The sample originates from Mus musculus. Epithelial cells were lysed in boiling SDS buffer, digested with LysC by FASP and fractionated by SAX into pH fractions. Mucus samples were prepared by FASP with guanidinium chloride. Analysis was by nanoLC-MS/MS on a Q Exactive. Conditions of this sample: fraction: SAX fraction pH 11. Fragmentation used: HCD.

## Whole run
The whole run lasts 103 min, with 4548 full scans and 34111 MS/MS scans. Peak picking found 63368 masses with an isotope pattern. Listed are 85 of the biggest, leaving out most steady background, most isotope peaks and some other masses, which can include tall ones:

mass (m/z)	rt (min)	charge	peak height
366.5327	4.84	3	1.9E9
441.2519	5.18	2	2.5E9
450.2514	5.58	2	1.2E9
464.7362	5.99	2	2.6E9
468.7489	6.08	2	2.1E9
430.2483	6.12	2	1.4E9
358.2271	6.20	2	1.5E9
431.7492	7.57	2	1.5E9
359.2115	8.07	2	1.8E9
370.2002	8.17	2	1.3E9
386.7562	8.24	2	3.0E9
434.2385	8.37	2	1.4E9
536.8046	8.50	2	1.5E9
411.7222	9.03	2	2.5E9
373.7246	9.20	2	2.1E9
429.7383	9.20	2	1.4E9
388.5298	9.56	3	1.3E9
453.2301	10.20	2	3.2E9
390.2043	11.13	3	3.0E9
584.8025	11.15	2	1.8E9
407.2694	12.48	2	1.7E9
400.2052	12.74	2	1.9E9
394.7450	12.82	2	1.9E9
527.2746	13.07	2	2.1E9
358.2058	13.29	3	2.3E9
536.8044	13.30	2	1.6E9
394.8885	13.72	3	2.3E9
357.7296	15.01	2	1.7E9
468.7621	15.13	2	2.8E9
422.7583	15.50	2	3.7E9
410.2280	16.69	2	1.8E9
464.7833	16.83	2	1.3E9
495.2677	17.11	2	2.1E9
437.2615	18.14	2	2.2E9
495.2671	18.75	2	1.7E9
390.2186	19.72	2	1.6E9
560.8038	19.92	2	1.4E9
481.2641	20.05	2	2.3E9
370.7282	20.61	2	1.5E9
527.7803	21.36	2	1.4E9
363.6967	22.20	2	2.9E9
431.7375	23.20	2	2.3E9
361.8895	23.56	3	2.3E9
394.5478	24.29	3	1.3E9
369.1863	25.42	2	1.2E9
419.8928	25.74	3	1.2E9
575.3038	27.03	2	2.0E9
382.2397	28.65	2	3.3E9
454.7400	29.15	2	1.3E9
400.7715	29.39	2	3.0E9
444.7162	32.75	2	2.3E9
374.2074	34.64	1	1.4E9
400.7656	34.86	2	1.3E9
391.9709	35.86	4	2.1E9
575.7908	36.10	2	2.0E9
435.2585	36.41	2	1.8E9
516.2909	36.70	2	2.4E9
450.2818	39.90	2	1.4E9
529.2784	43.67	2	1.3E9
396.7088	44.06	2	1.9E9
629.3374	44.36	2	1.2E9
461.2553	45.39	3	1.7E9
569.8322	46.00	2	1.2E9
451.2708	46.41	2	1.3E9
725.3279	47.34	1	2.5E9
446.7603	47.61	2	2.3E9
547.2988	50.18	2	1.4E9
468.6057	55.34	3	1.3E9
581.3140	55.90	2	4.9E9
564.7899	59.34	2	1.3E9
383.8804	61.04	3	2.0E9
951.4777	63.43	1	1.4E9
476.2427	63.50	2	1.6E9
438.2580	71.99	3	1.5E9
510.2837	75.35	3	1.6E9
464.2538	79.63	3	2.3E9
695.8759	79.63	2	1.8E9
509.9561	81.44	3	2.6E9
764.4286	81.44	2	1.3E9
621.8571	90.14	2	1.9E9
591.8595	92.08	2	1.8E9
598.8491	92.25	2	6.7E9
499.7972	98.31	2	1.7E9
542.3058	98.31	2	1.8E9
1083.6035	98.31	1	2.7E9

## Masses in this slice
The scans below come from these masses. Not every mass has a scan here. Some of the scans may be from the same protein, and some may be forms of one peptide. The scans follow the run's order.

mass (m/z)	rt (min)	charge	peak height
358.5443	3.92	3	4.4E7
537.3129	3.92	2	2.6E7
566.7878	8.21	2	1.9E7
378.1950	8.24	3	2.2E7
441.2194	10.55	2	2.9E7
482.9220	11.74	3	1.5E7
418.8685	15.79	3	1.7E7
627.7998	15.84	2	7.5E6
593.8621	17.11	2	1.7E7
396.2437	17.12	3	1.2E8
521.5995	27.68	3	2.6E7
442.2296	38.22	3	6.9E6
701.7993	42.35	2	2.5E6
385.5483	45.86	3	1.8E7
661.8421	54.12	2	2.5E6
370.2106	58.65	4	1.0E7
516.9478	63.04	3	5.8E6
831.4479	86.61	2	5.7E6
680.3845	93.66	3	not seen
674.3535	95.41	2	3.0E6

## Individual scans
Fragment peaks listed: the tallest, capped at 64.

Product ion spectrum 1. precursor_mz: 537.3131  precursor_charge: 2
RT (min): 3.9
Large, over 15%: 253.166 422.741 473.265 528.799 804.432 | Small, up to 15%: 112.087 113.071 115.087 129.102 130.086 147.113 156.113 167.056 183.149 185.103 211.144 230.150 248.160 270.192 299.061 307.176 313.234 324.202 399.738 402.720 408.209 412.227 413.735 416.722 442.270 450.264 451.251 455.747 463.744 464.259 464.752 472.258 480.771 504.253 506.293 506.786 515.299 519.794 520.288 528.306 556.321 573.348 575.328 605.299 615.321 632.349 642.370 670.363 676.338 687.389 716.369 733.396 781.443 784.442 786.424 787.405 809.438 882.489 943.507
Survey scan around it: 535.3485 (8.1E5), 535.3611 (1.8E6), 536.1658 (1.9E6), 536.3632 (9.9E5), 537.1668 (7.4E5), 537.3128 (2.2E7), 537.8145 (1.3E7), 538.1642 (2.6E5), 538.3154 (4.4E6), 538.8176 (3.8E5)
Match: LRATGGNRTK (confidence 0.99)
Source protein: Small ribosomal subunit protein uS11 (Rps14, P62264)
Fragment ions: 112.09 = immonium R-NH3 | 129.10 = y1-H2O | 130.09 = y1-NH3 | 147.11 = y1 | 230.15 = y2-H2O | 248.16 = y2 | 253.17 = b2-NH3 | 270.19 = b2 | 313.23 = a3 | 324.20 = b3-NH3 | 402.72 = y8²⁺ | 413.74 = b8²⁺ | 455.75 = b9-NH3²⁺ | 464.26 = b9²⁺ | 472.26 = y9-NH3²⁺ | 480.77 = y9²⁺ | 528.31 = parent-H2O²⁺ | 528.80 = parent-NH3²⁺ | 556.32 = b6 | 575.33 = y5 | 615.32 = y6-NH3 | 632.35 = y6 | 642.37 = a7 | 670.36 = b7 | 716.37 = y7-NH3 | 733.40 = y7 | 786.42 = y8-H2O | 787.41 = y8-NH3 | 804.43 = y8 | 809.44 = b8-NH3 | 943.51 = y9-NH3

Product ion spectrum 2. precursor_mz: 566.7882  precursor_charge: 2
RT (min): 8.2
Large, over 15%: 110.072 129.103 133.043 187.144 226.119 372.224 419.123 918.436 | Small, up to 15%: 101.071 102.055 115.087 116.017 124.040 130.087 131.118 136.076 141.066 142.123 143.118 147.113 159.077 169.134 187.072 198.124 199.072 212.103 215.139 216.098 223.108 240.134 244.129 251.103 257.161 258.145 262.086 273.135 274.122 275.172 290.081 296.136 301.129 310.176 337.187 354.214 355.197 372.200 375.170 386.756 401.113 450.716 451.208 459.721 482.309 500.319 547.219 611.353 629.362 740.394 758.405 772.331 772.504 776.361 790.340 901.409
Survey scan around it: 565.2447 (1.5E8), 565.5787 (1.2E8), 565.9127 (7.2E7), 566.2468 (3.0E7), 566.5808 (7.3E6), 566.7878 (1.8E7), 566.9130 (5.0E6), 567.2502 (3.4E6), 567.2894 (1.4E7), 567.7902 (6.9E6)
Match: TLC(cam)EEKPQK (confidence 0.99)
Source protein: Ly6/PLAUR domain-containing protein 8 (Lypd8, Q9D7S0)
Fragment ions: 101.07 = immonium Q | 102.06 = immonium E | 129.10 = y1-H2O | 130.09 = y1-NH3 | 133.04 = immonium C(cam) | 147.11 = y1 | 187.14 = a2 | 198.12 = internal PQ-CO | 215.14 = b2 | 226.12 = internal PQ | 257.16 = y2-H2O | 258.15 = y2-NH3 | 262.09 = internal C(cam)E-CO | 274.12 = internal LC(cam) | 275.17 = y2 | 290.08 = internal C(cam)E | 354.21 = y3-H2O | 355.20 = y3-NH3 | 372.22 = y3 | 375.17 = b3 | 401.11 = internal C(cam)EE-H2O | 419.12 = internal C(cam)EE | 450.72 = y7-H2O²⁺ | 451.21 = y7-NH3²⁺ | 459.72 = y7²⁺ | 482.31 = y4-H2O | 500.32 = y4 | 547.22 = internal C(cam)EEK | 611.35 = y5-H2O | 629.36 = y5 | 740.39 = y6-H2O | 758.41 = y6 | 901.41 = y7-NH3 | 918.44 = y7

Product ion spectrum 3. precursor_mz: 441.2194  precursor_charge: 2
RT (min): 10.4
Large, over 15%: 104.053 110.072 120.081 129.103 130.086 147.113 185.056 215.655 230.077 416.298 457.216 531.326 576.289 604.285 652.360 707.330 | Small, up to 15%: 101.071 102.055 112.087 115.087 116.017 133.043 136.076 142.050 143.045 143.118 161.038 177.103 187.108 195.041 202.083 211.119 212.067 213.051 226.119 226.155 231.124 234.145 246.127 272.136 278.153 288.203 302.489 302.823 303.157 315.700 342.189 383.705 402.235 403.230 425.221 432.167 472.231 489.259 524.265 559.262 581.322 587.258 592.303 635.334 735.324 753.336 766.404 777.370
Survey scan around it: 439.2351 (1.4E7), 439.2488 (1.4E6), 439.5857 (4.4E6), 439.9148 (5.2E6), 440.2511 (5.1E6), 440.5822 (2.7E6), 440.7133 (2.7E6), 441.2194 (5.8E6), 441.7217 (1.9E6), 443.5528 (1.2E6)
Match: DNARFMK (confidence 0.99)
Source protein: Protein transport protein Sec23B (Sec23b, Q9D662)
Fragment ions: 104.05 = immonium M | 112.09 = immonium R-NH3 | 120.08 = immonium F | 129.10 = y1-H2O | 130.09 = y1-NH3 | 147.11 = y1 | 202.08 = a2 | 212.07 = b2-H2O | 213.05 = b2-NH3 | 230.08 = b2 | 278.15 = y2 | 342.19 = internal NAR | 383.71 = y6²⁺ | 425.22 = y3 | 457.22 = b4 | 489.26 = internal NARF | 576.29 = a5 | 581.32 = y4 | 587.26 = b5-NH3 | 604.29 = b5 | 635.33 = y5-NH3 | 652.36 = y5 | 707.33 = a6 | 735.32 = b6 | 766.40 = y6

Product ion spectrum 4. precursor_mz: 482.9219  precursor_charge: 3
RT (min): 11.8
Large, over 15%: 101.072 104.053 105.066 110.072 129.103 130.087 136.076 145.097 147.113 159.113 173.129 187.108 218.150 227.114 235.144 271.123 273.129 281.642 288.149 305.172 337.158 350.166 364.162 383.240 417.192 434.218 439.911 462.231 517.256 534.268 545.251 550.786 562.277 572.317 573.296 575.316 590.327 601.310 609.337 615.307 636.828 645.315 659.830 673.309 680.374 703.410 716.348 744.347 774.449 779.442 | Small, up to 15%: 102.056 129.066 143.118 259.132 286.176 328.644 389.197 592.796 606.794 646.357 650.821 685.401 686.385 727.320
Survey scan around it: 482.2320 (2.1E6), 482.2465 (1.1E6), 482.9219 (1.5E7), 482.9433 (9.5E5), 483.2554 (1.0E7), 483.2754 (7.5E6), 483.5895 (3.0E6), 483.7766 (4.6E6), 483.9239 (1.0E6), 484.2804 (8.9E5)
Match: MREQQALSREAK (confidence 0.99)
Source protein: Procollagen galactosyltransferase 1 (Colgalt1, Q8K297)
Fragment ions: 101.07 = immonium Q | 102.06 = immonium E | 104.05 = immonium M | 129.10 = y1-H2O | 130.09 = y1-NH3 | 147.11 = y1 | 218.15 = y2 | 271.12 = b2-NH3 | 273.13 = b4²⁺ | 288.15 = b2 | 328.64 = b5-NH3²⁺ | 337.16 = b5²⁺ | 364.16 = b6-NH3²⁺ | 389.20 = a3 | 417.19 = b3 | 517.26 = a4 | 545.25 = b4 | 550.79 = b9²⁺ | 572.32 = y5-H2O | 573.30 = y5-NH3 | 590.33 = y5 | 606.79 = b10-NH3²⁺ | 615.31 = b10²⁺ | 645.32 = a5 | 650.82 = b11²⁺ | 673.31 = b5 | 685.40 = y6-H2O | 686.39 = y6-NH3 | 703.41 = y6 | 716.35 = a6 | 727.32 = b6-NH3 | 744.35 = b6 | 774.45 = y7
Likely co-fragmented peptide: SVVAPEHVK/2 at m/z 483.28, with 187.11 = b2 | 286.18 = b3 | 383.24 = y3 | 609.34 = y5 | 680.37 = y6 | 779.44 = y7

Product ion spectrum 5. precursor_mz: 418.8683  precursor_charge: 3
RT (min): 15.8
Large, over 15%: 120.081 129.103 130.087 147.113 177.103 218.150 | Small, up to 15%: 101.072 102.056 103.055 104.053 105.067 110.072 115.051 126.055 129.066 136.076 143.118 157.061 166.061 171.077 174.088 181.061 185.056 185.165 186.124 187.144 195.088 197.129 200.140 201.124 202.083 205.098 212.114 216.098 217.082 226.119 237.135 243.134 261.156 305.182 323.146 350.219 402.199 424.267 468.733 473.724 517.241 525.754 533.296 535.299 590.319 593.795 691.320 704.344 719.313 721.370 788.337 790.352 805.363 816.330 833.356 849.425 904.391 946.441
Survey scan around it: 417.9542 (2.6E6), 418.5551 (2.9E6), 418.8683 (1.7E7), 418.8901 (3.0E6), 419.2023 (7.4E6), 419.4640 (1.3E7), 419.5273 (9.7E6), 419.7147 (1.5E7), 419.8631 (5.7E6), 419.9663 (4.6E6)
Match: GFNSQMRSEAK (confidence 0.99)
Source protein: Baculoviral IAP repeat-containing protein 1a (Naip1, Q9QWK5) (or a close relative)
Fragment ions: 101.07 = immonium Q | 102.06 = immonium E | 104.05 = immonium M | 120.08 = immonium F | 129.10 = y1-H2O | 130.09 = y1-NH3 | 147.11 = y1 | 174.09 = internal NS-CO | 177.10 = a2 | 200.14 = y2-H2O | 201.12 = y2-NH3 | 202.08 = internal NS | 205.10 = b2 | 216.10 = internal SQ | 217.08 = internal SE | 218.15 = y2 | 468.73 = y8²⁺ | 517.24 = y9-NH3²⁺ | 525.75 = y9²⁺ | 704.34 = y6-NH3 | 721.37 = y6 | 849.43 = y7
Likely co-fragmented peptide: LVHGQEGLDSAK/3 at m/z 418.56, with 305.18 = y3 | 350.22 = b3 | 533.30 = y5 | 535.30 = b5 | 590.32 = y6

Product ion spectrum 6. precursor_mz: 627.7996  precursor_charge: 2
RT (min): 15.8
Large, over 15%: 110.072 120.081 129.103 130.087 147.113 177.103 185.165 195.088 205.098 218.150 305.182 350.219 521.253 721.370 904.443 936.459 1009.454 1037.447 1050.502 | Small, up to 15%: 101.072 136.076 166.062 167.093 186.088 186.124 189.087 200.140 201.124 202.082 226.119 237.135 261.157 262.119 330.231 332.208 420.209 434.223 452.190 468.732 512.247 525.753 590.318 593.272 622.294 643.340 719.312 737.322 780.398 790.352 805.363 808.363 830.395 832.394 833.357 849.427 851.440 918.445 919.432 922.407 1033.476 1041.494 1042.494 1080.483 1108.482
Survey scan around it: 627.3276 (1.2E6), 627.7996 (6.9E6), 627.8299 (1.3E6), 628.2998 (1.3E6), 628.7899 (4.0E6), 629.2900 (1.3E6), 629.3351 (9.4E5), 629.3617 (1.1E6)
Same neutral mass as scan 5, at another charge and at about the same time. The peaks in common include that scan's b2, y1, y2, y6, y7, y8²⁺ and y9²⁺.
Match: GFNSQMRSEAK (confidence 0.99)
Source protein: Baculoviral IAP repeat-containing protein 1a (Naip1, Q9QWK5) (or a close relative)
Fragment ions: 101.07 = immonium Q | 120.08 = immonium F | 129.10 = y1-H2O | 130.09 = y1-NH3 | 147.11 = y1 | 177.10 = a2 | 200.14 = y2-H2O | 201.12 = y2-NH3 | 202.08 = internal NS | 205.10 = b2 | 218.15 = y2 | 262.12 = internal FN | 434.22 = y4 | 468.73 = y8²⁺ | 525.75 = y9²⁺ | 721.37 = y6 | 832.39 = y7-NH3 | 849.43 = y7 | 918.45 = y8-H2O | 919.43 = y8-NH3 | 936.46 = y8 | 1009.45 = a9 | 1033.48 = y9-NH3 | 1037.45 = b9 | 1050.50 = y9 | 1108.48 = b10
Likely co-fragmented peptide: LVHGQEGLDSAK/2 at m/z 627.33, with 305.18 = y3 | 350.22 = b3 | 420.21 = y4 | 590.32 = y6 | 904.44 = y9 | 1041.49 = y10

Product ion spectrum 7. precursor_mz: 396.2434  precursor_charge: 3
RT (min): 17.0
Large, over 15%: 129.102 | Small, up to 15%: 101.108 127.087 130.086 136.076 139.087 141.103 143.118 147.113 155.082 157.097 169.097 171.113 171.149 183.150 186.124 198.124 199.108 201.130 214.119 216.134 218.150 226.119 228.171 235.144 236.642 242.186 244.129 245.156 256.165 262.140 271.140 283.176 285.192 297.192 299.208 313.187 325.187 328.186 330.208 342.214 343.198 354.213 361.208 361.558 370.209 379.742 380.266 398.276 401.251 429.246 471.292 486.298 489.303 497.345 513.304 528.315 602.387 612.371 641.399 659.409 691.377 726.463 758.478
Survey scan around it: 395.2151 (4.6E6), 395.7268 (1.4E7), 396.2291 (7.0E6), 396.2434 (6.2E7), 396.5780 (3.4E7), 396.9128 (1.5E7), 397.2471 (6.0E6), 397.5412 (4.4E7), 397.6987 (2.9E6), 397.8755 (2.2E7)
Match: SKGGVVGIKVDK (confidence 0.99)
Source protein: Fructose-bisphosphate aldolase A (Aldoa, P05064)
Fragment ions: 101.11 = immonium K | 129.10 = y1-H2O | 130.09 = y1-NH3 | 147.11 = y1 | 198.12 = b2-H2O | 199.11 = b2-NH3 | 214.12 = internal GGV | 216.13 = b2 | 236.64 = y4-NH3²⁺ | 244.13 = y2-H2O | 245.16 = y4²⁺ | 256.17 = internal GVV | 262.14 = y2 | 299.21 = internal GIK | 313.19 = internal GGVV | 330.21 = y6²⁺ | 342.21 = internal KGGV | 343.20 = y3-H2O | 361.21 = y3 | 379.74 = y7²⁺ | 398.28 = internal VGIK | 401.25 = a5 | 429.25 = b5 | 471.29 = y4-H2O | 486.30 = y10²⁺ | 489.30 = y4 | 528.32 = b6 | 602.39 = y5 | 641.40 = y6-H2O | 659.41 = y6 | 758.48 = y7

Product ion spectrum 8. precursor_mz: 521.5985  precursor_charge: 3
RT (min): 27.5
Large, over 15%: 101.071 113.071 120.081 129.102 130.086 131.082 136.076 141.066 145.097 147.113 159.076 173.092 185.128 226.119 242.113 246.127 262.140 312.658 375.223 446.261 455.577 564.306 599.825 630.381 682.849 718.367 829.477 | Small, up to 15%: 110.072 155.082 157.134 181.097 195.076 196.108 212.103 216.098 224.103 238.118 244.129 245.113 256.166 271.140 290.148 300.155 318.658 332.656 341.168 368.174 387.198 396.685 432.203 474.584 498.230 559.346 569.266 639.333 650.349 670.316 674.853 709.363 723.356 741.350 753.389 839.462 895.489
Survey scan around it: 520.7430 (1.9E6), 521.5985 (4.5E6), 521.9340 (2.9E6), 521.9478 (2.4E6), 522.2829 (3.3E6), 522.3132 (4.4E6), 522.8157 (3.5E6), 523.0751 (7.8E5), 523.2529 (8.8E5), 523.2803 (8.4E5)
Match: no reliable match

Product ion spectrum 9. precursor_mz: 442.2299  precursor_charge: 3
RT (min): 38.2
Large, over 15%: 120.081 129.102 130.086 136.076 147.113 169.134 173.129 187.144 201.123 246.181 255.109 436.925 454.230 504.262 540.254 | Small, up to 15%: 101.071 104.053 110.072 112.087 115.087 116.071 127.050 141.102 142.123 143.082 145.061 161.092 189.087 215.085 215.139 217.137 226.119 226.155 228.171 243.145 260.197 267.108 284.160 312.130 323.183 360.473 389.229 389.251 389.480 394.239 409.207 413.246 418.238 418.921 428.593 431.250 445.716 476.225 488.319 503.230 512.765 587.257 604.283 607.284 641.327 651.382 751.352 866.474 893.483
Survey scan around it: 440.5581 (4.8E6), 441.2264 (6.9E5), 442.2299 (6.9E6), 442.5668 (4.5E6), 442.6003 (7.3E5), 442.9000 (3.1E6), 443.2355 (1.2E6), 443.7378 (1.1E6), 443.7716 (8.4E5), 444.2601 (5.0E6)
Match: (cam)-DRFQGRFDVK (confidence 0.70)
Source protein: Sodium/potassium-transporting ATPase subunit beta-1 (Atp1b1, P14094), if the peptide is right
Fragment ions: 101.07 = immonium Q | 112.09 = immonium R-NH3 | 120.08 = immonium F | 129.10 = y1-H2O | 130.09 = y1-NH3 | 145.06 = a1 | 147.11 = y1 | 228.17 = y2-H2O | 246.18 = y2 | 312.13 = b2-NH3 | 409.21 = b6²⁺ | 476.23 = b3 | 540.25 = b8²⁺ | 587.26 = b4-NH3 | 604.28 = b4

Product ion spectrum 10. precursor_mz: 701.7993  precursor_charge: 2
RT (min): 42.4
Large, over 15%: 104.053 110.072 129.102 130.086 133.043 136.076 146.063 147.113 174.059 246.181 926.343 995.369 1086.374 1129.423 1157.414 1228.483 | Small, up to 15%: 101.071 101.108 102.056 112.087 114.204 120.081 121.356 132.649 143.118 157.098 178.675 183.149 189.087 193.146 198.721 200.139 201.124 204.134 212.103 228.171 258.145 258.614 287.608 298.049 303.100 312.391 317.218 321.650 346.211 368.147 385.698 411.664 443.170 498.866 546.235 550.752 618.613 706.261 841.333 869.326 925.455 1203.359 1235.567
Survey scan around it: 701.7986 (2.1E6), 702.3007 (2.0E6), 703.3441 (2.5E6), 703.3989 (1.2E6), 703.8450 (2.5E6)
Match: (ac)-MESRC(cam)YGC(cam)AVK (confidence 0.99)
Source protein: Abscission/NoCut checkpoint regulator (Zfyve19, Q9DAZ9)
Fragment ions: 101.11 = immonium K | 102.06 = immonium E | 104.05 = immonium M | 112.09 = immonium R-NH3 | 129.10 = y1-H2O | 130.09 = y1-NH3 | 133.04 = immonium C(cam) | 136.08 = immonium Y | 146.06 = a1 | 147.11 = y1 | 174.06 = b1 | 228.17 = y2-H2O | 246.18 = y2 | 303.10 = b2 | 317.22 = y3 | 546.24 = b4 | 550.75 = y9²⁺ | 706.26 = b5 | 841.33 = a6 | 869.33 = b6 | 926.34 = b7 | 1086.37 = b8 | 1129.42 = a9 | 1157.41 = b9

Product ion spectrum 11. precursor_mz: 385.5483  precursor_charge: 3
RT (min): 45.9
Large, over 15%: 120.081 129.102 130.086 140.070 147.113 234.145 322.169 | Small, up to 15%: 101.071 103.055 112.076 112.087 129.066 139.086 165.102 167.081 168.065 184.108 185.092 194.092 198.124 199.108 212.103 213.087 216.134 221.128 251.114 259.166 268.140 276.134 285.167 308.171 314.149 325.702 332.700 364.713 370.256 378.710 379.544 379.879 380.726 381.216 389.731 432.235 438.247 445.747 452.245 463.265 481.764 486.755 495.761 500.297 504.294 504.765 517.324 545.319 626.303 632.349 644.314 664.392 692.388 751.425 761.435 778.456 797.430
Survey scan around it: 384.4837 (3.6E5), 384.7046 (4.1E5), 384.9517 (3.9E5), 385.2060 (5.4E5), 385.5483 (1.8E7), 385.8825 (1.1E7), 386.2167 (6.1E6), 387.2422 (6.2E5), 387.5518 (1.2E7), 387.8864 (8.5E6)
Match: QTFQRIFSK (confidence 0.99)
Source protein: Protein transport protein Sec23B (Sec23b, Q9D662)
Fragment ions: 101.07 = a1 | 112.09 = immonium R-NH3 | 120.08 = immonium F | 129.10 = y1-H2O | 130.09 = y1-NH3 | 147.11 = y1 | 212.10 = b2-H2O | 213.09 = b2-NH3 | 216.13 = y2-H2O | 234.15 = y2 | 276.13 = internal FQ | 285.17 = internal QR | 322.17 = b5-H2O²⁺ | 325.70 = y5²⁺ | 378.71 = b6-H2O²⁺ | 379.54 = parent-H2O³⁺ | 379.88 = parent-H2O³⁺ 13C | 380.73 = y6-H2O²⁺ | 381.22 = y3 | 389.73 = y6²⁺ | 432.24 = internal FQR | 452.25 = b7-H2O²⁺ | 463.27 = y7²⁺ | 495.76 = b8-H2O²⁺ | 504.29 = internal RIFS | 504.77 = b8²⁺ | 545.32 = internal FQRI | 644.31 = b5-NH3 | 761.44 = y6-NH3 | 778.46 = y6

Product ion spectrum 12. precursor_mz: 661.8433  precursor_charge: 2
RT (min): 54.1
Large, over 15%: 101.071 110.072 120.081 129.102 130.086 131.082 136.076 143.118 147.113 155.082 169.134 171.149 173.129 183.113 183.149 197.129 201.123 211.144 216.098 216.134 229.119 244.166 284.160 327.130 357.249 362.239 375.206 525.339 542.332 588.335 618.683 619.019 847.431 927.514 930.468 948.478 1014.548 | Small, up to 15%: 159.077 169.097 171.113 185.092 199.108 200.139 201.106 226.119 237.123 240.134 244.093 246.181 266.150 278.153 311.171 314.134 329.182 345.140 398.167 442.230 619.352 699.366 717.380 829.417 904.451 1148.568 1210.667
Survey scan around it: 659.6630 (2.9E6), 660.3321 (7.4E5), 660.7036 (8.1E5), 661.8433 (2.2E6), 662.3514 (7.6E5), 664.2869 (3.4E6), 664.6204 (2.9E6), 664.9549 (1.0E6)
Match: EVISRFDTPMK (confidence 0.99)
Source protein: Lysosomal alpha-mannosidase (Man2b1, O09159)
Fragment ions: 120.08 = immonium F | 129.10 = y1-H2O | 130.09 = y1-NH3 | 147.11 = y1 | 201.12 = a2 | 229.12 = b2 | 278.15 = y2 | 314.13 = internal DTP | 375.21 = y3 | 829.42 = b7-H2O | 847.43 = b7 | 930.47 = b8-H2O | 948.48 = b8

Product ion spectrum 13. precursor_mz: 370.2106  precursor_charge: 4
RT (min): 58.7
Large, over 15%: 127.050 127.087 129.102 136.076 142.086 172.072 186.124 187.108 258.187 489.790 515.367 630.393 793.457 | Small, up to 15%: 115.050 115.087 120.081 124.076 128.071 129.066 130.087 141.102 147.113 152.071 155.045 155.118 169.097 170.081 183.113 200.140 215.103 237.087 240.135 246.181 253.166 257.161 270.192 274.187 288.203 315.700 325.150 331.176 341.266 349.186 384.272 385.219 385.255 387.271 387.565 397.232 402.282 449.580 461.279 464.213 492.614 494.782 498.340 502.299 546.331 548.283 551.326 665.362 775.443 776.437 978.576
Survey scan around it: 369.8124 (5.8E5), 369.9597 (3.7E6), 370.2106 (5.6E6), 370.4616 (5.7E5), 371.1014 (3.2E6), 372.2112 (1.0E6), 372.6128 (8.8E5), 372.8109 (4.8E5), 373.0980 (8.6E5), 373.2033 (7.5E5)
Match: DVGNIGKYDIRVK at M+1 (confidence 0.99)
Source protein: Baculoviral IAP repeat-containing protein 1a (Naip1, Q9QWK5) (or a close relative)
Fragment ions: 129.10 = y1-H2O | 130.09 = y1-NH3 | 136.08 = immonium Y | 147.11 = y1 | 172.07 = internal GN | 186.12 = internal GK | 187.11 = a2 | 215.10 = b2 | 246.18 = y2 | 258.19 = y4²⁺ | 270.19 = internal IR | 315.70 = y5²⁺ | 349.19 = internal GKY | 384.27 = y3-H2O | 385.22 = internal DIR | 385.26 = y3-NH3 | 397.23 = y6²⁺ | 402.28 = y3 | 461.28 = y7²⁺ | 464.21 = internal GKYD | 489.79 = y8²⁺ | 498.34 = y4-NH3 | 515.37 = y4 | 546.33 = y9²⁺ | 548.28 = internal YDIR | 630.39 = y5 | 775.44 = y6-H2O | 776.44 = y6-NH3 | 793.46 = y6 | 978.58 = y8

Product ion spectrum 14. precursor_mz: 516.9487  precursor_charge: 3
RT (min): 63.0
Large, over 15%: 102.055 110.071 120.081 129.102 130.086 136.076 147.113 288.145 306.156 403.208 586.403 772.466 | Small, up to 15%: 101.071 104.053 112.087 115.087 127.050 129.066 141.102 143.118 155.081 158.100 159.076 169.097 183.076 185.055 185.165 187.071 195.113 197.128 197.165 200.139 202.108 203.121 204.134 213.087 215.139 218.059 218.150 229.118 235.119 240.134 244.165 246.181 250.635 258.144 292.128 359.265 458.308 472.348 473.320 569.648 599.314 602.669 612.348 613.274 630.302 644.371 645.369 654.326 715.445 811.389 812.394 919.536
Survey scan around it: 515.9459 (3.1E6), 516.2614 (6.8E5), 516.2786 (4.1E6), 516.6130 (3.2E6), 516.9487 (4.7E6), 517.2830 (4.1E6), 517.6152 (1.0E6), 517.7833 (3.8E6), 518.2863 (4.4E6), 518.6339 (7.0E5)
Match: KIGC(cam)GNFGELRLGK (confidence 0.99)
Source protein: Casein kinase I isoform gamma-3 (Csnk1g3, Q8C4X2) (or a close relative)
Fragment ions: 102.06 = immonium E | 112.09 = immonium R-NH3 | 120.08 = immonium F | 129.10 = y1-H2O | 130.09 = y1-NH3 | 141.10 = b3-H2O²⁺ | 147.11 = y1 | 204.13 = y2 | 473.32 = y4 | 586.40 = y5 | 613.27 = b6-NH3 | 630.30 = b6 | 654.33 = y12²⁺ | 715.45 = y6 | 772.47 = y7 | 919.54 = y8

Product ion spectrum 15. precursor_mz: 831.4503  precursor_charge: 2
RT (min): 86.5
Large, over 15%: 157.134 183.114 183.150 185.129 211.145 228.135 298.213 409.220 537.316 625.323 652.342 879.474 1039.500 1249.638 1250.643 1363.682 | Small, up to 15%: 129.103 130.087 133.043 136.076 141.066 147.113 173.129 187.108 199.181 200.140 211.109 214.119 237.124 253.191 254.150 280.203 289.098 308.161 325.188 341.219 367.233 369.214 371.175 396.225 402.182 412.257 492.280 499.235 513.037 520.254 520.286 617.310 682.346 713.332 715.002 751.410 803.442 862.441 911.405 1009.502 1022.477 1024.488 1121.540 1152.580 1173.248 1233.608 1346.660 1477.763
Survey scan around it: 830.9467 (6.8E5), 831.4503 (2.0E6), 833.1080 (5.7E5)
Match: AILNPLC(cam)QVDYRAK at M+1 (confidence 0.99)
Source protein: Protein transport protein Sec23B (Sec23b, Q9D662)
Fragment ions: 129.10 = y1-H2O | 130.09 = y1-NH3 | 133.04 = immonium C(cam) | 136.08 = immonium Y | 147.11 = y1 | 157.13 = a2 | 183.15 = internal PL-CO | 185.13 = b2 | 200.14 = y2-H2O | 211.15 = internal PL | 228.14 = internal LN | 280.20 = b3-H2O | 289.10 = internal C(cam)Q | 298.21 = b3 | 325.19 = internal LNP | 341.22 = internal ILN | 371.18 = internal PLC(cam) | 402.18 = internal LC(cam)Q | 412.26 = b4 | 492.28 = b5-NH3 | 499.24 = internal PLC(cam)Q | 520.25 = y8²⁺ | 520.29 = y4-NH3 | 537.32 = y4 | 625.32 = y10²⁺ | 652.34 = y5 | 682.35 = y11²⁺ | 713.33 = internal PLC(cam)QVD | 751.41 = y6 | 862.44 = y7-NH3 | 879.47 = y7 | 1022.48 = y8-NH3 | 1039.50 = y8 | 1152.58 = y9 | 1249.64 = y10 | 1250.64 = y10 13C | 1346.66 = y11-NH3 | 1363.68 = y11

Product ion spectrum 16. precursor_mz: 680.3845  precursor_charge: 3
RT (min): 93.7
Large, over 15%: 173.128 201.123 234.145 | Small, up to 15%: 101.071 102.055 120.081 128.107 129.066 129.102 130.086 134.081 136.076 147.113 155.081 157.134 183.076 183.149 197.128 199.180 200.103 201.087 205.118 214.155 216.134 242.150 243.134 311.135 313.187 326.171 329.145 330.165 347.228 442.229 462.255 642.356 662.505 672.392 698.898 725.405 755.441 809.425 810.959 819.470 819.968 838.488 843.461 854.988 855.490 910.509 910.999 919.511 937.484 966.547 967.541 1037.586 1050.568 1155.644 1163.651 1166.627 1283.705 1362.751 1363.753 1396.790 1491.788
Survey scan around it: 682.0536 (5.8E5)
Match: SLEAQIIQARAGQPIDLSK at M+1 (confidence 0.99)
Source protein: Coiled-coil and C2 domain-containing protein 1B (Cc2d1b, Q8BRN9)
Fragment ions: 101.07 = immonium Q | 102.06 = immonium E | 129.07 = internal AG | 129.10 = y1-H2O | 130.09 = y1-NH3 | 147.11 = y1 | 173.13 = a2 | 183.08 = internal EA-H2O | 200.10 = internal AQ | 201.09 = internal EA | 201.12 = b2 | 214.16 = internal QI-CO | 216.13 = y2-H2O | 234.15 = y2 | 242.15 = internal QI | 243.13 = internal LE | 311.14 = internal EAQ-H2O | 313.19 = internal AQI | 326.17 = internal PID | 329.15 = internal EAQ | 330.17 = b3 | 347.23 = y3 | 442.23 = internal LEAQ | 462.26 = y4 | 672.39 = y6 | 698.90 = y13²⁺ | 810.96 = y15-NH3²⁺ | 819.47 = y15²⁺ | 819.97 = y15²⁺ 13C | 854.99 = y16²⁺ | 855.49 = y16²⁺ 13C | 911.00 = y17-NH3²⁺ | 919.51 = y17²⁺ | 967.54 = y18-NH3²⁺ | 1155.64 = y11 | 1163.65 = b11-H2O | 1283.71 = y12 | 1396.79 = y13

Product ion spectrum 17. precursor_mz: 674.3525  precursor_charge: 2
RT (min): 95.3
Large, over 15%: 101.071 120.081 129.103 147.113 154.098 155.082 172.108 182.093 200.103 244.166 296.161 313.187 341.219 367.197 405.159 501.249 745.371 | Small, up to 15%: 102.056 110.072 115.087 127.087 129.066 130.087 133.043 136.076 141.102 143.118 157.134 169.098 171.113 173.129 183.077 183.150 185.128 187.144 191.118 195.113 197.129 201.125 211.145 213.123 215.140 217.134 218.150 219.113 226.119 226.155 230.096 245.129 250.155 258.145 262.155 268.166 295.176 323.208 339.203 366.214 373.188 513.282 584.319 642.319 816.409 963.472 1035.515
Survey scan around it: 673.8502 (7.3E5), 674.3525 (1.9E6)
Match: QALAFAPFC(cam)PPK at M+1 (confidence 0.99)
Source protein: Histone-lysine N-methyltransferase KMT5C (Kmt5c, Q6Q783)
Fragment ions: 101.07 = a1 | 120.08 = immonium F | 129.10 = y1-H2O | 130.09 = y1-NH3 | 133.04 = immonium C(cam) | 141.10 = internal AP-CO | 147.11 = y1 | 157.13 = internal AL-CO | 169.10 = internal AP | 172.11 = a2 | 182.09 = b2-H2O | 183.08 = b2-NH3 | 185.13 = internal AL | 191.12 = internal AF-CO | 195.11 = internal PP | 200.10 = b2 | 217.13 = internal PF-CO | 219.11 = internal AF | 226.16 = y2-H2O | 244.17 = y2 | 245.13 = internal PF | 295.18 = b3-H2O | 296.16 = b3-NH3 | 313.19 = b3 | 323.21 = y3-H2O | 341.22 = y3 | 366.21 = b4-H2O | 367.20 = b4-NH3 | 373.19 = y6²⁺ | 405.16 = internal PFC(cam) | 501.25 = y4 | 513.28 = b5-H2O | 584.32 = b6-H2O | 745.37 = y6 | 816.41 = y7 | 963.47 = y8

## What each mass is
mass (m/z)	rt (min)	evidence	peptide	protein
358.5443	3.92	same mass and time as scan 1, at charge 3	LRATGGNRTK	Rps14
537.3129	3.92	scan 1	LRATGGNRTK	Rps14
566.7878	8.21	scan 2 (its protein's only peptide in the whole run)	TLC(cam)EEKPQK	Lypd8 (rests on one peptide)
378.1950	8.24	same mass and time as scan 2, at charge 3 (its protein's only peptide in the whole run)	TLC(cam)EEKPQK	Lypd8 (rests on one peptide)
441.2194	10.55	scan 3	DNARFMK	Sec23b
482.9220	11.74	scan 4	MREQQALSREAK	Colgalt1
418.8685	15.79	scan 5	GFNSQMRSEAK	Naip1 (or a close relative)
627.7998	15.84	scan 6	GFNSQMRSEAK	Naip1 (or a close relative)
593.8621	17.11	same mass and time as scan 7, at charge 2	SKGGVVGIKVDK	Aldoa
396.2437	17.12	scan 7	SKGGVVGIKVDK	Aldoa
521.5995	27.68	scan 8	not assigned	-
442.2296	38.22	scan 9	(cam)-DRFQGRFDVK (uncertain)	Atp1b1, if the peptide is right
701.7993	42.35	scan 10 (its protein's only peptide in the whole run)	(ac)-MESRC(cam)YGC(cam)AVK	Zfyve19 (rests on one peptide)
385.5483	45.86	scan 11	QTFQRIFSK	Sec23b
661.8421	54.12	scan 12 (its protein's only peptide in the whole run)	EVISRFDTPMK	Man2b1 (rests on one peptide)
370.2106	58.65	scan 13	DVGNIGKYDIRVK at M+1	Naip1 (or a close relative)
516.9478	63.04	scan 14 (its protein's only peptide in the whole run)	KIGC(cam)GNFGELRLGK	Csnk1g3 (or a close relative) (rests on one peptide)
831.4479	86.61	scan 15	AILNPLC(cam)QVDYRAK at M+1	Sec23b
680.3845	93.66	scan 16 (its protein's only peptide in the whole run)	SLEAQIIQARAGQPIDLSK at M+1	Cc2d1b (rests on one peptide)
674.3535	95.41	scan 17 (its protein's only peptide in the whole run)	QALAFAPFC(cam)PPK at M+1	Kmt5c (rests on one peptide)

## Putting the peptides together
- Scans 3, 11 and 15: 3 peptides of Protein transport protein Sec23B (Sec23b, Q9D662). These scans cover residues 68-81, 321-327 and 386-394 of its 767 residues.
- Scans 5, 6 and 13: 2 peptides of Baculoviral IAP repeat-containing protein 1a (Naip1, Q9QWK5). These scans cover residues 52-62 and 131-143 of its 1403 residues. Each could also come from a close relative.